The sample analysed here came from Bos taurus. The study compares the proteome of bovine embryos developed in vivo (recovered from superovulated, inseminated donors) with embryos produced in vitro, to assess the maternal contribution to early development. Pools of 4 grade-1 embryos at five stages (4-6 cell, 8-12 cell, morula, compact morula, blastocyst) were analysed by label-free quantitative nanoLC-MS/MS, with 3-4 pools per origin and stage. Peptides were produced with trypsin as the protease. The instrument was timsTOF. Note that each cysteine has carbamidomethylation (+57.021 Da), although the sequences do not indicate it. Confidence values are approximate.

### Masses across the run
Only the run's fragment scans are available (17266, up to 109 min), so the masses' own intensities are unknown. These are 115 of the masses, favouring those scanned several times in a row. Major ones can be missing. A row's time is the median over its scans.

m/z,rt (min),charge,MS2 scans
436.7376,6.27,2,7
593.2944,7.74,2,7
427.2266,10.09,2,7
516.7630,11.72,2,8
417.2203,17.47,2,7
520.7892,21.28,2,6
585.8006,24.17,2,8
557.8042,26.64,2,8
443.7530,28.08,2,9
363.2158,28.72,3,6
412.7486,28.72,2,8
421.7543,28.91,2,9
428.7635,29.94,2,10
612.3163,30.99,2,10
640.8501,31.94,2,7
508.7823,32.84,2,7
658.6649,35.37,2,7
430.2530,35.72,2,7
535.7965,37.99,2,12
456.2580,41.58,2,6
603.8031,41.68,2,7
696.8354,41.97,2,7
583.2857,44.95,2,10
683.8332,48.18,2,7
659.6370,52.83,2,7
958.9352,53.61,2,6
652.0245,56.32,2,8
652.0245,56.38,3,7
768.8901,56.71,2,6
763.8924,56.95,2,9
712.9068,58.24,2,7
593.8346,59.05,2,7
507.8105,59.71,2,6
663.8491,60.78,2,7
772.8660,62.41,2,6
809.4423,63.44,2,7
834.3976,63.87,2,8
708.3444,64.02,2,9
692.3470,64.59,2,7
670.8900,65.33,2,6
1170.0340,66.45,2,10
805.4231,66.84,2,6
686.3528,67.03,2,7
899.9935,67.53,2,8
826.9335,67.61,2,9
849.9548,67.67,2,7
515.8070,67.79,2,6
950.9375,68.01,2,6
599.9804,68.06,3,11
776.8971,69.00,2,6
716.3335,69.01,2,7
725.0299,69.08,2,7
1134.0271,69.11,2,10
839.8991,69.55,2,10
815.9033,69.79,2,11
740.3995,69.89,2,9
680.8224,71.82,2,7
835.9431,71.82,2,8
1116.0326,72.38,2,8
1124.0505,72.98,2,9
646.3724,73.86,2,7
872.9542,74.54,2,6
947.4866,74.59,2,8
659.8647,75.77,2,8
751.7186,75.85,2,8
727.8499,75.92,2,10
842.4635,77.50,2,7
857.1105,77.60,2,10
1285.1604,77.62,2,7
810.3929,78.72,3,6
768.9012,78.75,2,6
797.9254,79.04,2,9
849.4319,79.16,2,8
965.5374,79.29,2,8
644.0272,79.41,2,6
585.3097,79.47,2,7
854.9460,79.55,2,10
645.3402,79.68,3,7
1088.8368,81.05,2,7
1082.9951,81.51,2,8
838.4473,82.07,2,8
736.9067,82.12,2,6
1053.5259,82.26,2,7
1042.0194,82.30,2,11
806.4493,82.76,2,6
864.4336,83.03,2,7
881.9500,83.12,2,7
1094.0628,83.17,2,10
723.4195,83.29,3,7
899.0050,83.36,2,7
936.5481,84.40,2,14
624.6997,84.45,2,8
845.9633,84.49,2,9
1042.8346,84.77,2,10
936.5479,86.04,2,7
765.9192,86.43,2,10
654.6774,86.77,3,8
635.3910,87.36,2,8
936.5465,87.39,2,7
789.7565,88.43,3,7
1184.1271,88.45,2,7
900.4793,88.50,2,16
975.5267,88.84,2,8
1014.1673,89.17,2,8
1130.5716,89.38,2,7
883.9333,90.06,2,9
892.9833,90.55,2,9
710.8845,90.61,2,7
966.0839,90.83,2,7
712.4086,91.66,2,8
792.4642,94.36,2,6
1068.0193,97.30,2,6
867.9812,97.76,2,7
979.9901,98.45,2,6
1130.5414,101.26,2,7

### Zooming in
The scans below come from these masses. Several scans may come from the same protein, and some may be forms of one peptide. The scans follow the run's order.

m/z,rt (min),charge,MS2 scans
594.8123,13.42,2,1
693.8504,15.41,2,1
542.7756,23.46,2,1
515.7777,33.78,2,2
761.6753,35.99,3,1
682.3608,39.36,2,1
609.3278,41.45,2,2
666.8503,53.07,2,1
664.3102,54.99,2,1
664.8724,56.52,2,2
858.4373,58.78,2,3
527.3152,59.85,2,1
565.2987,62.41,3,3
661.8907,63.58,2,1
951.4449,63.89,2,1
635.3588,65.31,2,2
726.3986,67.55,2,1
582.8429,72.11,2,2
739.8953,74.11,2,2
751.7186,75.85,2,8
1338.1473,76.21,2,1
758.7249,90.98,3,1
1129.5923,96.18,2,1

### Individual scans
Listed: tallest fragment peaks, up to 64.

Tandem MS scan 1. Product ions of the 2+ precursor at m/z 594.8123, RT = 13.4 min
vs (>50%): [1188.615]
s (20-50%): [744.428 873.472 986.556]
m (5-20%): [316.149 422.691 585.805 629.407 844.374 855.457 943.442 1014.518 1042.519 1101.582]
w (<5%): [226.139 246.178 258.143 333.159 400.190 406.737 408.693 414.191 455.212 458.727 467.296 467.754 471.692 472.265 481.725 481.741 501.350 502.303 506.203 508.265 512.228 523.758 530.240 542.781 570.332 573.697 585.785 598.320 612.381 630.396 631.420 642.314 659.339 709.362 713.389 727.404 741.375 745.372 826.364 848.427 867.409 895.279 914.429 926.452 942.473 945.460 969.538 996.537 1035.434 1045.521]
Labelled peaks: 246.178 y_2; 316.149 b_3; 400.190 int. DQR; 422.691 b_7++; 501.350 y_4; 542.781 y_9-NH3++; 585.805 precursor-H2O++; 612.381 y_5-NH3; 629.407 y_5; 727.404 y_6-NH3; 744.428 y_6; 826.364 b_7-H2O; 844.374 b_7; 855.457 y_7-H2O; 873.472 y_7; 943.442 b_8; 969.538 y_8-NH3; 986.556 y_8; 1014.518 a_9; 1042.519 b_9; 1101.582 y_9; 1188.615 precursor
Top hit: SDLEDQRVVK (0.99)
From: small monomeric GTPase (RAB27A, A6QLB1)

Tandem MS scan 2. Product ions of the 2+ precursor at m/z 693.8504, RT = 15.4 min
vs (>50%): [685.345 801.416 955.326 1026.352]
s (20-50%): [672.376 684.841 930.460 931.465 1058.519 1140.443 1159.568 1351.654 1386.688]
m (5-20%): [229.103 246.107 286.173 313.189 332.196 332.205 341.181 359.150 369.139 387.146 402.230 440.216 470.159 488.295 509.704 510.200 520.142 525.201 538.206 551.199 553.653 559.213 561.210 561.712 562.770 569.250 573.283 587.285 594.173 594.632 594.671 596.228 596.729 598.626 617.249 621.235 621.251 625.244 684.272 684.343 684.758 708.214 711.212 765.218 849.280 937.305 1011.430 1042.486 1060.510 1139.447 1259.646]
Labelled peaks: 369.139 int. QEE-H2O; 387.146 int. QEE; 440.216 b_4-NH3; 569.250 b_5-NH3; 672.376 y_6; 684.841 precursor-H2O++; 685.345 precursor-H2O++ 13C; 801.416 y_7; 930.460 y_8; 1011.430 b_9-NH3; 1058.519 y_9; 1159.568 y_10; 1386.688 precursor
Top hit: QVTQEEGQQLAR (0.90)
From: RAS related 2 (RRAS2, A5PKL2)

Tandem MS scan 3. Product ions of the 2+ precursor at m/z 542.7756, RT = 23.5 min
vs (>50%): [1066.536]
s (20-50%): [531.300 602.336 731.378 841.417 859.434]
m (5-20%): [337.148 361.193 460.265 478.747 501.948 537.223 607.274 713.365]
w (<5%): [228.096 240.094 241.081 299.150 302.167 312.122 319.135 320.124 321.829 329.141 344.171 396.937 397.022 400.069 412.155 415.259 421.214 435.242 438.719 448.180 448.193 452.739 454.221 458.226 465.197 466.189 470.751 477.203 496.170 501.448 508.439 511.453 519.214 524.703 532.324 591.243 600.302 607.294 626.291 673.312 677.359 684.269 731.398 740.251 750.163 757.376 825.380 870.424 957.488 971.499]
Labelled peaks: 329.141 int. QEA; 337.148 b_3-NH3; 344.171 y_2-NH3; 361.193 y_2; 421.214 y_7-H2O++; 460.265 y_3; 466.189 b_4-NH3; 478.747 y_8++; 531.300 y_4; 537.223 b_5-NH3; 602.336 y_5; 607.274 b_6-H2O; 713.365 y_6-H2O; 731.378 y_6; 859.434 y_7
Top hit: QPQEAAVWR (0.99)
From: Prenylcysteine oxidase 1-like (PCYOX1L, Q0P5H1)

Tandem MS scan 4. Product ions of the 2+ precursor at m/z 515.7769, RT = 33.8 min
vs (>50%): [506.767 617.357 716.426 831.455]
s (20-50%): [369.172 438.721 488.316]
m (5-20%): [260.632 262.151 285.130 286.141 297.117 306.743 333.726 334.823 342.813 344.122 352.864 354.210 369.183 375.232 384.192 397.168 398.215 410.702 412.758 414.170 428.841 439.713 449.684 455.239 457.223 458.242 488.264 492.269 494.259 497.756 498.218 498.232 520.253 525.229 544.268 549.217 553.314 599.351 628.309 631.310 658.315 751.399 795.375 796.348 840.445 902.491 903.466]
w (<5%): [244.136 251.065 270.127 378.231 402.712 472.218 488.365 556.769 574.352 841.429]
Labelled peaks: 244.136 y_2-H2O; 262.151 y_2; 286.141 int. ADV; 297.117 b_3-H2O; 375.232 y_3; 397.168 b_4-NH3; 457.223 int. DVEL; 488.316 y_4; 506.767 precursor-H2O++; 525.229 b_5-H2O; 599.351 y_5-H2O; 617.357 y_5; 716.426 y_6; 751.399 b_7-H2O; 831.455 y_7; 902.491 y_8
Top hit: QADVELLSR (0.99)
From: sphingosine N-acyltransferase (CERS2, A0AAA9TYA9)

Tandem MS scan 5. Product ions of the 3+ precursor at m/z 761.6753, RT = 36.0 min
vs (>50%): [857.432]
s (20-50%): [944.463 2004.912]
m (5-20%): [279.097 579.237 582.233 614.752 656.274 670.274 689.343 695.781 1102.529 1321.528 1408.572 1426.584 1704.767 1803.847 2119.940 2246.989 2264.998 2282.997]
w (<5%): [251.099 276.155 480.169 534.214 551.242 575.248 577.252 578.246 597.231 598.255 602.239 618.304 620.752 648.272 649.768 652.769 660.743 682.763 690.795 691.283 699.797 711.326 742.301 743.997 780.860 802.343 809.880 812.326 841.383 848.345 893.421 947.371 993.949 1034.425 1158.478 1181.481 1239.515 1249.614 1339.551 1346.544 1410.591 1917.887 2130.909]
Labelled peaks: 251.099 a_2; 276.155 y_2; 279.097 b_2; 480.169 b_4; 551.242 a_5; 579.237 b_5; 582.233 b_11-H2O++; 618.304 y_5; 670.274 b_13++; 689.343 y_6; 780.860 y_15++; 857.432 y_8; 893.421 y_18-H2O++; 944.463 y_9; 947.371 b_9; 993.949 y_20-H2O++; 1034.425 b_10; 1102.529 y_11; 1181.481 b_11; 1249.614 y_12; 1321.528 b_13-H2O; 1339.551 b_13; 1408.572 b_14-H2O; 1426.584 b_14; 1704.767 y_17; 1803.847 y_18; 1917.887 y_19; 2004.912 y_20; 2119.940 y_21; 2282.997 precursor
Top hit: YDSNVSGHSSFGTSPAADNLEK (0.99)
From: OCIA domain-containing protein 1 (Ociad1, Q5E948)

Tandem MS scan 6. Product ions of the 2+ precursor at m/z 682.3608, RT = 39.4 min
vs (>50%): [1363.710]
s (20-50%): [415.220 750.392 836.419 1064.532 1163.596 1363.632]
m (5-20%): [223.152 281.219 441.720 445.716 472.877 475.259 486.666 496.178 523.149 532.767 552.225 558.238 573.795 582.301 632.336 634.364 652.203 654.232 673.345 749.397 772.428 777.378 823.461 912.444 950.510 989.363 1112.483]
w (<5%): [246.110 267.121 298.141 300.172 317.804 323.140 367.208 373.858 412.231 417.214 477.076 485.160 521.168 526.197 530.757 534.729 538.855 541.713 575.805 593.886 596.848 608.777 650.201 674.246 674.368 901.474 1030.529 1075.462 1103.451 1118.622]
Labelled peaks: 415.220 b_4; 475.259 y_8++; 532.767 y_9++; 573.795 y_10-NH3++; 582.301 y_10++; 634.364 y_5; 673.345 precursor-H2O++; 749.397 y_6; 836.419 y_7; 1064.532 y_9; 1163.596 y_10; 1363.710 precursor
Top hit: TVVDLSDAYKPR (0.99)
From: Coiled-coil domain-containing protein 93 (CCDC93, A0AAA9RRF6)

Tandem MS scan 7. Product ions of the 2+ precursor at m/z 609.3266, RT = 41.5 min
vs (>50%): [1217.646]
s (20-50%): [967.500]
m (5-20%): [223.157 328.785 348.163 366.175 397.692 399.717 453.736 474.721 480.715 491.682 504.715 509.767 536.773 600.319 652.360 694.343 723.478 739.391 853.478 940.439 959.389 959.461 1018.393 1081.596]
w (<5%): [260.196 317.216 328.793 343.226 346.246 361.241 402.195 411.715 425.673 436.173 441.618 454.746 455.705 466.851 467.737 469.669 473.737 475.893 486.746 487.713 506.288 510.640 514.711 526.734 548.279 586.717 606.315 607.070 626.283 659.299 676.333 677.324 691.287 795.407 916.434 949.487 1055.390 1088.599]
Labelled peaks: 260.196 y_2; 348.163 b_3-H2O; 361.241 y_3; 366.175 b_3; 506.288 y_4-H2O; 548.279 b_5-H2O; 600.319 precursor-H2O++; 652.360 y_5; 676.333 b_6-H2O; 677.324 b_6-NH3; 694.343 b_6; 739.391 y_6; 940.439 b_8-H2O; 949.487 y_8-H2O; 967.500 y_8; 1217.646 precursor
Top hit: HLDISQYTIK (0.99)
From: Prominin 2 (PROM2, E1BM92)

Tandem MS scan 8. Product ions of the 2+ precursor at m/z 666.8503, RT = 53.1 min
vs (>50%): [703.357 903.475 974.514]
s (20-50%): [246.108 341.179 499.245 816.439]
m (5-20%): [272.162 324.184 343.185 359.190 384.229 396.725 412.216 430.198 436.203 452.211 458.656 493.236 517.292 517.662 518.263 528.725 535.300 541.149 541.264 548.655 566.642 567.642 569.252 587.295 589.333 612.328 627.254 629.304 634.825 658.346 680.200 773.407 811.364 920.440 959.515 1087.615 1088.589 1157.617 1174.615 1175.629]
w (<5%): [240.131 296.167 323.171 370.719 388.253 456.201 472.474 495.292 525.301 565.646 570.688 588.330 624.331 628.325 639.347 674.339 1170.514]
Labelled peaks: 246.108 b_3; 341.179 b_4-H2O; 359.190 b_4; 388.253 y_3; 412.216 b_5-H2O; 499.245 b_6-H2O; 517.292 y_4; 535.300 y_10-H2O++; 588.330 y_5; 612.328 b_7-H2O; 658.346 precursor-NH3++; 703.357 y_6; 816.439 y_7; 903.475 y_8; 974.514 y_9; 1157.617 y_11-NH3; 1174.615 y_11
Top hit: SASLASIDAELQK (0.99)
From: Kinesin-like protein (KIF5B, A0A3Q1MXL6)

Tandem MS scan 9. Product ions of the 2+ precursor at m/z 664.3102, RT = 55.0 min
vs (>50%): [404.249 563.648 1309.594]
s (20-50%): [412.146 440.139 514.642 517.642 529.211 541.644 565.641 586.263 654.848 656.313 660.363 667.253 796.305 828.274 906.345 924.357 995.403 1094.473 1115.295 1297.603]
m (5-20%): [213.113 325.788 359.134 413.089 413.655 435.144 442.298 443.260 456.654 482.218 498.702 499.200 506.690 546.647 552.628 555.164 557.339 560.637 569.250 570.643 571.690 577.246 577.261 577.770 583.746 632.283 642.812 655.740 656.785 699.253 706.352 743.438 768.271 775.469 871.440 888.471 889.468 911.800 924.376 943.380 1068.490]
Labelled peaks: 404.249 y_4; 796.305 b_6; 906.345 b_7-H2O; 924.376 b_7; 995.403 b_8; 1094.473 b_9
Top hit: YLM(+15.99)NEEQAVSK (0.90)
From: F-box DNA helicase 1 (FBH1, A0A3Q1MXX2)

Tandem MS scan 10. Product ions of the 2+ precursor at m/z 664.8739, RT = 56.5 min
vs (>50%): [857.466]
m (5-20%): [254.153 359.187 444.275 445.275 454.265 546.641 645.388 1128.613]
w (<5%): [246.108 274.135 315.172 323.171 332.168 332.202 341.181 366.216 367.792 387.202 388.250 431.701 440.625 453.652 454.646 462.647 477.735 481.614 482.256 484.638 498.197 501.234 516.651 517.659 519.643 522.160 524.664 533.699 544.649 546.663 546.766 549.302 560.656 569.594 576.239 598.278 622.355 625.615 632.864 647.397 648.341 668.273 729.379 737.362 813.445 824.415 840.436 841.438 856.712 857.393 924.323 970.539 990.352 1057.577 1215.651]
Labelled peaks: 246.108 int. SAS; 254.153 b_3-H2O; 341.181 b_4-H2O; 359.187 b_4; 388.250 y_3; 445.275 y_4; 454.265 b_5-H2O; 598.278 int. PDTVGQ; 645.388 y_6; 840.436 y_8-NH3; 857.466 y_8; 970.539 y_9; 1057.577 y_10; 1128.613 y_11; 1215.651 y_12
Top hit: LSASLPDTVGQLK (0.99)
From: Ubiquitin domain-containing protein 1 (UBTD1, Q3ZBQ1)

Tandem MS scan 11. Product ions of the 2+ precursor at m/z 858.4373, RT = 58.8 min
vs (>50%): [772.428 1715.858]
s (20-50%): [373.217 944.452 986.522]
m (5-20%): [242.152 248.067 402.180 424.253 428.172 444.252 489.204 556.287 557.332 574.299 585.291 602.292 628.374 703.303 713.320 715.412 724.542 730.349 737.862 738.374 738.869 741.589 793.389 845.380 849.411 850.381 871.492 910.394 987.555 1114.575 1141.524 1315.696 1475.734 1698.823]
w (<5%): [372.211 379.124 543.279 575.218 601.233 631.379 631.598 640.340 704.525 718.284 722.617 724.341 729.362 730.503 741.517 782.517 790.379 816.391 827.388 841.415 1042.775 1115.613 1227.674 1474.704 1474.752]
Labelled peaks: 242.152 b_2; 248.067 int. CS; 373.217 y_3; 402.180 b_3; 444.252 y_4; 489.204 b_4; 557.332 y_5; 574.299 a_5; 602.292 b_5; 628.374 y_6; 713.320 b_6-NH3; 715.412 y_7; 729.362 y_14-NH3++; 730.349 b_6; 737.862 y_14++; 772.428 y_8; 793.389 y_15-NH3++; 827.388 b_7-H2O; 845.380 b_7; 871.492 y_9; 944.452 b_8; 986.522 y_10; 1114.575 y_11; 1141.524 b_11-H2O; 1227.674 y_12; 1474.752 y_14; 1715.858 precursor
Top hit: IQCSLQDVGSALATPR (0.99)
From: Corrinoid adenosyltransferase MMAB (MMAB, Q58D49)

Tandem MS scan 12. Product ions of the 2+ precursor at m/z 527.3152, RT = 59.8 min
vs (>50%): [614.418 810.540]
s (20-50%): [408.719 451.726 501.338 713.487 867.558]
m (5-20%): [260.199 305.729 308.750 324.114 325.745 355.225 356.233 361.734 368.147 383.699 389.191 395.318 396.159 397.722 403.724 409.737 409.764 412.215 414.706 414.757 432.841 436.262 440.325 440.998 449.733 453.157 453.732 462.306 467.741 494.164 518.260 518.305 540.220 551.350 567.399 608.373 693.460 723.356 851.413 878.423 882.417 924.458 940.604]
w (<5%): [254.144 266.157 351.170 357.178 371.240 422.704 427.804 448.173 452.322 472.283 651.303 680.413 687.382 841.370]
Labelled peaks: 260.199 y_2; 501.338 y_4; 518.305 precursor-H2O++; 551.350 int. PVLLQ; 614.418 y_5; 713.487 y_6; 810.540 y_7; 867.558 y_8
Top hit: DAGPVLLQIK (0.99)
From: Granzyme M (OVCH1, F1N5F0)

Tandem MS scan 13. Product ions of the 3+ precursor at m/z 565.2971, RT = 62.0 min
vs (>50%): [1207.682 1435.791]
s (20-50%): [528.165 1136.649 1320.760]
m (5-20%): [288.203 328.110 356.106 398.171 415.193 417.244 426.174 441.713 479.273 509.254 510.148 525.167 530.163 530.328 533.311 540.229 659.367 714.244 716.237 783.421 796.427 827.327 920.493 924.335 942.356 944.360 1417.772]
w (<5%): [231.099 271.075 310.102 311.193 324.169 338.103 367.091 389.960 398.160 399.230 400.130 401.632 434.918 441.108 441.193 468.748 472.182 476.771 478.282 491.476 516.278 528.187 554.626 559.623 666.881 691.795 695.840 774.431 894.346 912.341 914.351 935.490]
Labelled peaks: 231.099 a_2; 288.203 y_2; 356.106 b_3-H2O; 399.230 y_3-H2O; 417.244 y_3; 476.771 y_7++; 479.273 y_12+++; 509.254 b_9-H2O++; 530.328 y_4; 533.311 y_8++; 540.229 b_5-H2O; 559.623 precursor-NH3+++; 659.367 y_5; 796.427 y_6; 935.490 y_7-NH3; 1136.649 y_9; 1207.682 y_10; 1320.760 y_11; 1417.772 y_12-H2O; 1435.791 y_12
Top hit: EEDLAALRHEIELR (0.99)
From: Dynamin-like GTPase OPA1, mitochondrial (OPA1, A0A3Q1LJL3)

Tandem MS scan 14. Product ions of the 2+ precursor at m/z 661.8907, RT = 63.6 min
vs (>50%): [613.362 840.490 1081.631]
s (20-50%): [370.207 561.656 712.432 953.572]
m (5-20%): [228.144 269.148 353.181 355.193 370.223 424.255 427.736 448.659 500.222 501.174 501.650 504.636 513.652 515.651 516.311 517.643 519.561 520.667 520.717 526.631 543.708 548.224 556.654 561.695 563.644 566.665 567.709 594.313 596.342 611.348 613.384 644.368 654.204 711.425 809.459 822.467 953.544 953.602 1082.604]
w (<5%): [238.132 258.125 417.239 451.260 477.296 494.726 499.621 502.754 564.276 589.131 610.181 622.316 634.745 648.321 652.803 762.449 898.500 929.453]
Labelled peaks: 353.181 b_3-NH3; 370.207 b_3; 417.239 y_3; 424.255 int. QVPV; 516.311 y_4; 596.342 y_5-NH3; 611.348 b_5; 613.362 y_5; 712.432 y_6; 840.490 y_7; 953.572 y_8; 1081.631 y_9
Top hit: LQQIQVPVLER (0.99)
From: Granzyme M (OVCH1, F1N5F0)

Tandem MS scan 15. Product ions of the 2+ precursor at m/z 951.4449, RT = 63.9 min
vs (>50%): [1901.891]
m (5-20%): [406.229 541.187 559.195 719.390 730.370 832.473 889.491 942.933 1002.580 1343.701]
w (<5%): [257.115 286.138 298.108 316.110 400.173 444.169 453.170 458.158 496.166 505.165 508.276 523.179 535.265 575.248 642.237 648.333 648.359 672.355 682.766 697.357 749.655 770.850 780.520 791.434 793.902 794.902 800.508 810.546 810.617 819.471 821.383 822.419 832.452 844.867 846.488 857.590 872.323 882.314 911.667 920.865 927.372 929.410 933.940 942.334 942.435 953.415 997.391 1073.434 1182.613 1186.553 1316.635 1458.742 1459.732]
Labelled peaks: 298.108 b_3-H2O; 316.110 b_3; 406.229 y_4; 444.169 b_4; 535.265 y_5; 541.187 b_5-H2O; 559.195 b_5; 648.359 y_6; 672.355 y_13++; 719.390 y_7; 793.902 y_15++; 822.419 y_16++; 832.473 y_8; 882.314 b_8-H2O; 889.491 y_9; 942.435 precursor-H2O++; 942.933 precursor-NH3++; 1002.580 y_10; 1343.701 y_13; 1458.742 y_14; 1901.891 precursor
Top hit: EEGQDPDEIGIALEATSK (0.99)
From: Scaffold attachment factor B2 (SAFB2, A0AAA9S1Z4)

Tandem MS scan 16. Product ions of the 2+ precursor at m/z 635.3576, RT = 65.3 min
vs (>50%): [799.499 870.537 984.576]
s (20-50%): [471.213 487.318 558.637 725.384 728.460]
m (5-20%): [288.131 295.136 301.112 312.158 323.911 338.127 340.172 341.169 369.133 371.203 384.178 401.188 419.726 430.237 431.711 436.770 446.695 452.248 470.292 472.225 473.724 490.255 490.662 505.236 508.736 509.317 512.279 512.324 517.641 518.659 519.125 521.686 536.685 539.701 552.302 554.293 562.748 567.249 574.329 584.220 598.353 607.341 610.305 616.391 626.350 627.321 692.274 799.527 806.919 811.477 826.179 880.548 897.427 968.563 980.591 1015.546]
Labelled peaks: 470.292 y_4-NH3; 471.213 b_5; 487.318 y_4; 598.353 y_5-NH3; 626.350 precursor-H2O++; 728.460 y_6; 799.499 y_7; 870.537 y_8; 984.576 y_9
Top hit: DAVNAAIQQVIK (0.90)
From: Cytoplasmic 60S subunit biogenesis factor ZNF622 (ZNF622, F1N194)

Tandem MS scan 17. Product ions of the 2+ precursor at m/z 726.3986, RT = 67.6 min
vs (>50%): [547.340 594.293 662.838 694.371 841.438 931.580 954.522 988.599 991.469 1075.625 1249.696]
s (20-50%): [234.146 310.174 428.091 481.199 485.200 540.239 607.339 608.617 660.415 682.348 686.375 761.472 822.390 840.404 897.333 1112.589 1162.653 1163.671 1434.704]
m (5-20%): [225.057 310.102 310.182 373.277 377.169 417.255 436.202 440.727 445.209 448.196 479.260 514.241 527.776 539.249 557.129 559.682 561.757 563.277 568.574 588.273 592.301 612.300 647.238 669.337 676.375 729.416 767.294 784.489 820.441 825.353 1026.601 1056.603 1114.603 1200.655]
Labelled peaks: 373.277 y_3; 377.169 b_4; 547.340 y_5; 660.415 y_6; 761.472 y_7; 931.580 y_9; 988.599 y_10; 1075.625 y_11; 1162.653 y_12; 1249.696 y_13
Top hit: TTSSSGGLTISSLLK (0.99)
From: Vacuolar protein sorting-associated protein 53 homolog (VPS53, E1BJW7)

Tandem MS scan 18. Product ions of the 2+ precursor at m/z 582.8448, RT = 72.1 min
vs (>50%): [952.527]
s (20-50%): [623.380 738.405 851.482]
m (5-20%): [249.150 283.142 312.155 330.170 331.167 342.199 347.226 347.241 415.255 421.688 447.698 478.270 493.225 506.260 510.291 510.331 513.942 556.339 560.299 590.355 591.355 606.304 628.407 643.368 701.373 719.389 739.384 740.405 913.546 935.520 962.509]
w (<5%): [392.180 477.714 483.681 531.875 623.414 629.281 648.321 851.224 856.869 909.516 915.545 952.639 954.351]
Labelled peaks: 342.199 int. LDI; 347.226 y_3; 392.180 int. DIY; 510.291 y_4; 623.380 y_5; 738.405 y_6; 851.482 y_7; 913.546 b_8-H2O; 935.520 y_8-NH3; 952.527 y_8
Top hit: VLTLDIYLSK (0.99)
From: Crystallin beta-gamma domain containing 1 (CRYBG1, A0A3Q1MCW7)

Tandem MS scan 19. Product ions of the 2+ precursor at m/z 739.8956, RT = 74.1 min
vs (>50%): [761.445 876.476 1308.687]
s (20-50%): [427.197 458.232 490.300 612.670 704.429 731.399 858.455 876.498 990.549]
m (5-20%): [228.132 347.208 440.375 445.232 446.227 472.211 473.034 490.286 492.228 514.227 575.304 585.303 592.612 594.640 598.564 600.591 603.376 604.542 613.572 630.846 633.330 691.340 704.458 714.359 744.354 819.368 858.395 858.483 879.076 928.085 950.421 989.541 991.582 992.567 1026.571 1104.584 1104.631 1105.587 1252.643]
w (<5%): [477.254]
Labelled peaks: 228.132 b_3; 472.211 b_5-H2O; 490.300 y_4; 585.303 b_6-H2O; 603.376 y_5; 704.429 y_6; 761.445 y_7; 858.395 b_9-H2O; 858.455 y_8-H2O; 876.476 y_8; 1104.584 y_10; 1105.587 y_10 13C; 1308.687 y_12
Top hit: VAGFDLDGTLITTR (0.99)
From: Polynucleotide kinase 3'-phosphatase (PNKP, A0AAA9TS03)

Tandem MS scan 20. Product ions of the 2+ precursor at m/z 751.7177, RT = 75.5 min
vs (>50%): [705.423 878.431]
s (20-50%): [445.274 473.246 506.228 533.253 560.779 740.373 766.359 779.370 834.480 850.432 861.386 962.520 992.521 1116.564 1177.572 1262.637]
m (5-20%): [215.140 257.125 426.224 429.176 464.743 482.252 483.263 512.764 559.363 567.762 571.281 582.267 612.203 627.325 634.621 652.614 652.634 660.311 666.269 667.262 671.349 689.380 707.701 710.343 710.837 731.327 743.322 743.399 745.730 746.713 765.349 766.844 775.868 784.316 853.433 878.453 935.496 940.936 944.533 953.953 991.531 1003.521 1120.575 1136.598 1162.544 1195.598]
Labelled peaks: none
Top hit: no confident match

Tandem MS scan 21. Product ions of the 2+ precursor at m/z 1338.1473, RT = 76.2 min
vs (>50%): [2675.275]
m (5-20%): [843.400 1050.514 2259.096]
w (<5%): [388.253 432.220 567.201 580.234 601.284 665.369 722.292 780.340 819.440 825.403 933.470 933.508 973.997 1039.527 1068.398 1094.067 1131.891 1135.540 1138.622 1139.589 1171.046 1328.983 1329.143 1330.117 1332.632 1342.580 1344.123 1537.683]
Labelled peaks: 388.253 y_3; 819.440 y_7; 825.403 b_8-H2O; 843.400 b_8; 933.470 y_8; 1039.527 b_10; 1135.540 y_10; 1138.622 b_11; 1329.143 precursor-H2O++; 1537.683 y_13; 2259.096 y_20; 2675.275 precursor
Top hit: LTSDPTDIPVVCLESDNGNIM(+15.99)IQK (0.90)
From: Ragulator complex protein LAMTOR5 (LAMTOR5, Q3SZ68)

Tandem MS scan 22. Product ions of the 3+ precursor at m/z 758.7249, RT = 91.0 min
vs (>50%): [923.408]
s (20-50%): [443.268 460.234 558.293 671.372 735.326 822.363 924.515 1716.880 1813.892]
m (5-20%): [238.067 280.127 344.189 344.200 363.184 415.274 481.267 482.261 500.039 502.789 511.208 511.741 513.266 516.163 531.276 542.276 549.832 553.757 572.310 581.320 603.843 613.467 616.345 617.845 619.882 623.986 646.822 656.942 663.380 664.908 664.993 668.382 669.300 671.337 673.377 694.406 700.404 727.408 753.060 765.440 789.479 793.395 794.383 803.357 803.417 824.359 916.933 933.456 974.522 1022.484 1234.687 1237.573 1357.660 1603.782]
Labelled peaks: 344.200 b_3; 363.184 y_3; 415.274 a_4; 443.268 b_4; 460.234 y_4; 511.741 y_10++; 513.266 y_5-H2O; 531.276 y_5; 553.757 y_11-NH3++; 558.293 b_5; 671.337 y_7-CH4SO; 671.372 b_6; 735.326 y_7; 753.060 precursor-NH3+++; 793.395 y_16-H2O++; 822.363 y_8; 923.408 y_9; 924.515 b_9; 1022.484 y_10; 1234.687 b_12-H2O; 1237.573 y_12; 1603.782 y_16; 1716.880 y_17; 1813.892 y_18-H2O
Top hit: MVLVDLPGVINTVTSGM(+15.99)APDTK (0.99)
From: Dynamin-like GTPase OPA1, mitochondrial (OPA1, A0A3Q1LJL3)

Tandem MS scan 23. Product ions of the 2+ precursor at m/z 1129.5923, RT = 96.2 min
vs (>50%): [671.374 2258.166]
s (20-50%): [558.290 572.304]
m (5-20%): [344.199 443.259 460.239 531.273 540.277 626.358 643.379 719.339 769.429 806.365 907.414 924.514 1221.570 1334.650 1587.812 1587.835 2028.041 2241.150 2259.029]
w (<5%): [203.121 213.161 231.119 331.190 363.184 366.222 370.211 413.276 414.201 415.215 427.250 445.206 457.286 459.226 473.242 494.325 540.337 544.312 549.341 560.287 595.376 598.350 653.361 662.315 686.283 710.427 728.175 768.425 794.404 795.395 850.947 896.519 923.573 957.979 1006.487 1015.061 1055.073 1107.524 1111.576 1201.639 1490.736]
Relative to scan 22, the neutral mass is about 15.98 Da lighter. Recurring here: scan 22's b_3, b_4, b_5, b_6, b_9, y_3, y_4 and y_5. Moved by the same mass: that scan's y_7 to 719.339, y_8 to 806.365, y_9 to 907.414, y_10 to 1006.487, y_12 to 1221.570.
Labelled peaks: 203.121 a_2; 231.119 b_2; 344.199 b_3; 363.184 y_3; 427.250 int. VLVD; 443.259 b_4; 460.239 y_4; 531.273 y_5; 540.277 b_5-H2O; 558.290 b_5; 643.379 a_6; 653.361 b_6-H2O; 662.315 y_6; 671.374 b_6; 719.339 y_7; 768.425 b_7; 794.404 y_16++; 806.365 y_8; 850.947 y_17++; 896.519 a_9; 907.414 y_9; 924.514 b_9; 957.979 y_19++; 1006.487 y_10; 1055.073 y_21-H2O++; 1107.524 y_11; 1221.570 y_12; 1334.650 y_13; 1490.736 y_15; 1587.812 y_16; 2028.041 y_20; 2258.166 precursor
Top hit: MVLVDLPGVINTVTSGMAPDTK (0.99)
From: Dynamin-like GTPase OPA1, mitochondrial (OPA1, A0A3Q1LJL3)

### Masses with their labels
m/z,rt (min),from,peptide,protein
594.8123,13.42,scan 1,SDLEDQRVVK,RAB27A
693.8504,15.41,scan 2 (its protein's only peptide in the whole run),QVTQEEGQQLAR,RRAS2 (rests on one peptide)
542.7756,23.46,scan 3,QPQEAAVWR,PCYOX1L
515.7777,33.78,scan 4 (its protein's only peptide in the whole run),QADVELLSR,CERS2 (rests on one peptide)
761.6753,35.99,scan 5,YDSNVSGHSSFGTSPAADNLEK,Ociad1
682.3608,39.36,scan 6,TVVDLSDAYKPR,CCDC93
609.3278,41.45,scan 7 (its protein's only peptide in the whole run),HLDISQYTIK,PROM2 (rests on one peptide)
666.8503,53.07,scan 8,SASLASIDAELQK,KIF5B
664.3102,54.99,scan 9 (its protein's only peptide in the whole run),YLM(+15.99)NEEQAVSK,FBH1 (rests on one peptide)
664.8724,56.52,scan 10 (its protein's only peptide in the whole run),LSASLPDTVGQLK,UBTD1 (rests on one peptide)
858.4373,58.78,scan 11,IQCSLQDVGSALATPR,MMAB
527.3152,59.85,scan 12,DAGPVLLQIK,OVCH1
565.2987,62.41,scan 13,EEDLAALRHEIELR,OPA1
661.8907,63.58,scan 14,LQQIQVPVLER,OVCH1
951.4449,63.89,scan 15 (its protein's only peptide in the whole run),EEGQDPDEIGIALEATSK,SAFB2 (rests on one peptide)
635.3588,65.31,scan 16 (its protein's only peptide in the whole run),DAVNAAIQQVIK,ZNF622 (rests on one peptide)
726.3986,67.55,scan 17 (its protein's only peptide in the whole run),TTSSSGGLTISSLLK,VPS53 (rests on one peptide)
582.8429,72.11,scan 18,VLTLDIYLSK,CRYBG1
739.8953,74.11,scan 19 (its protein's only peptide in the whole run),VAGFDLDGTLITTR,PNKP (rests on one peptide)
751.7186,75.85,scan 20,not assigned,-
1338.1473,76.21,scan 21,LTSDPTDIPVVCLESDNGNIM(+15.99)IQK,LAMTOR5
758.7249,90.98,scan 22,MVLVDLPGVINTVTSGM(+15.99)APDTK,OPA1
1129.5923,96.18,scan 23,MVLVDLPGVINTVTSGMAPDTK,OPA1

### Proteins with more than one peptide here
- Scans 12 and 14: 2 peptides of Granzyme M (OVCH1, F1N5F0). These scans cover residues 491-501 and 588-597 of its 1315 residues.
- Scans 13, 22 and 23: 2 peptides of Dynamin-like GTPase OPA1, mitochondrial (OPA1, A0A3Q1LJL3). These scans cover residues 424-437 and 465-486 of its 1031 residues.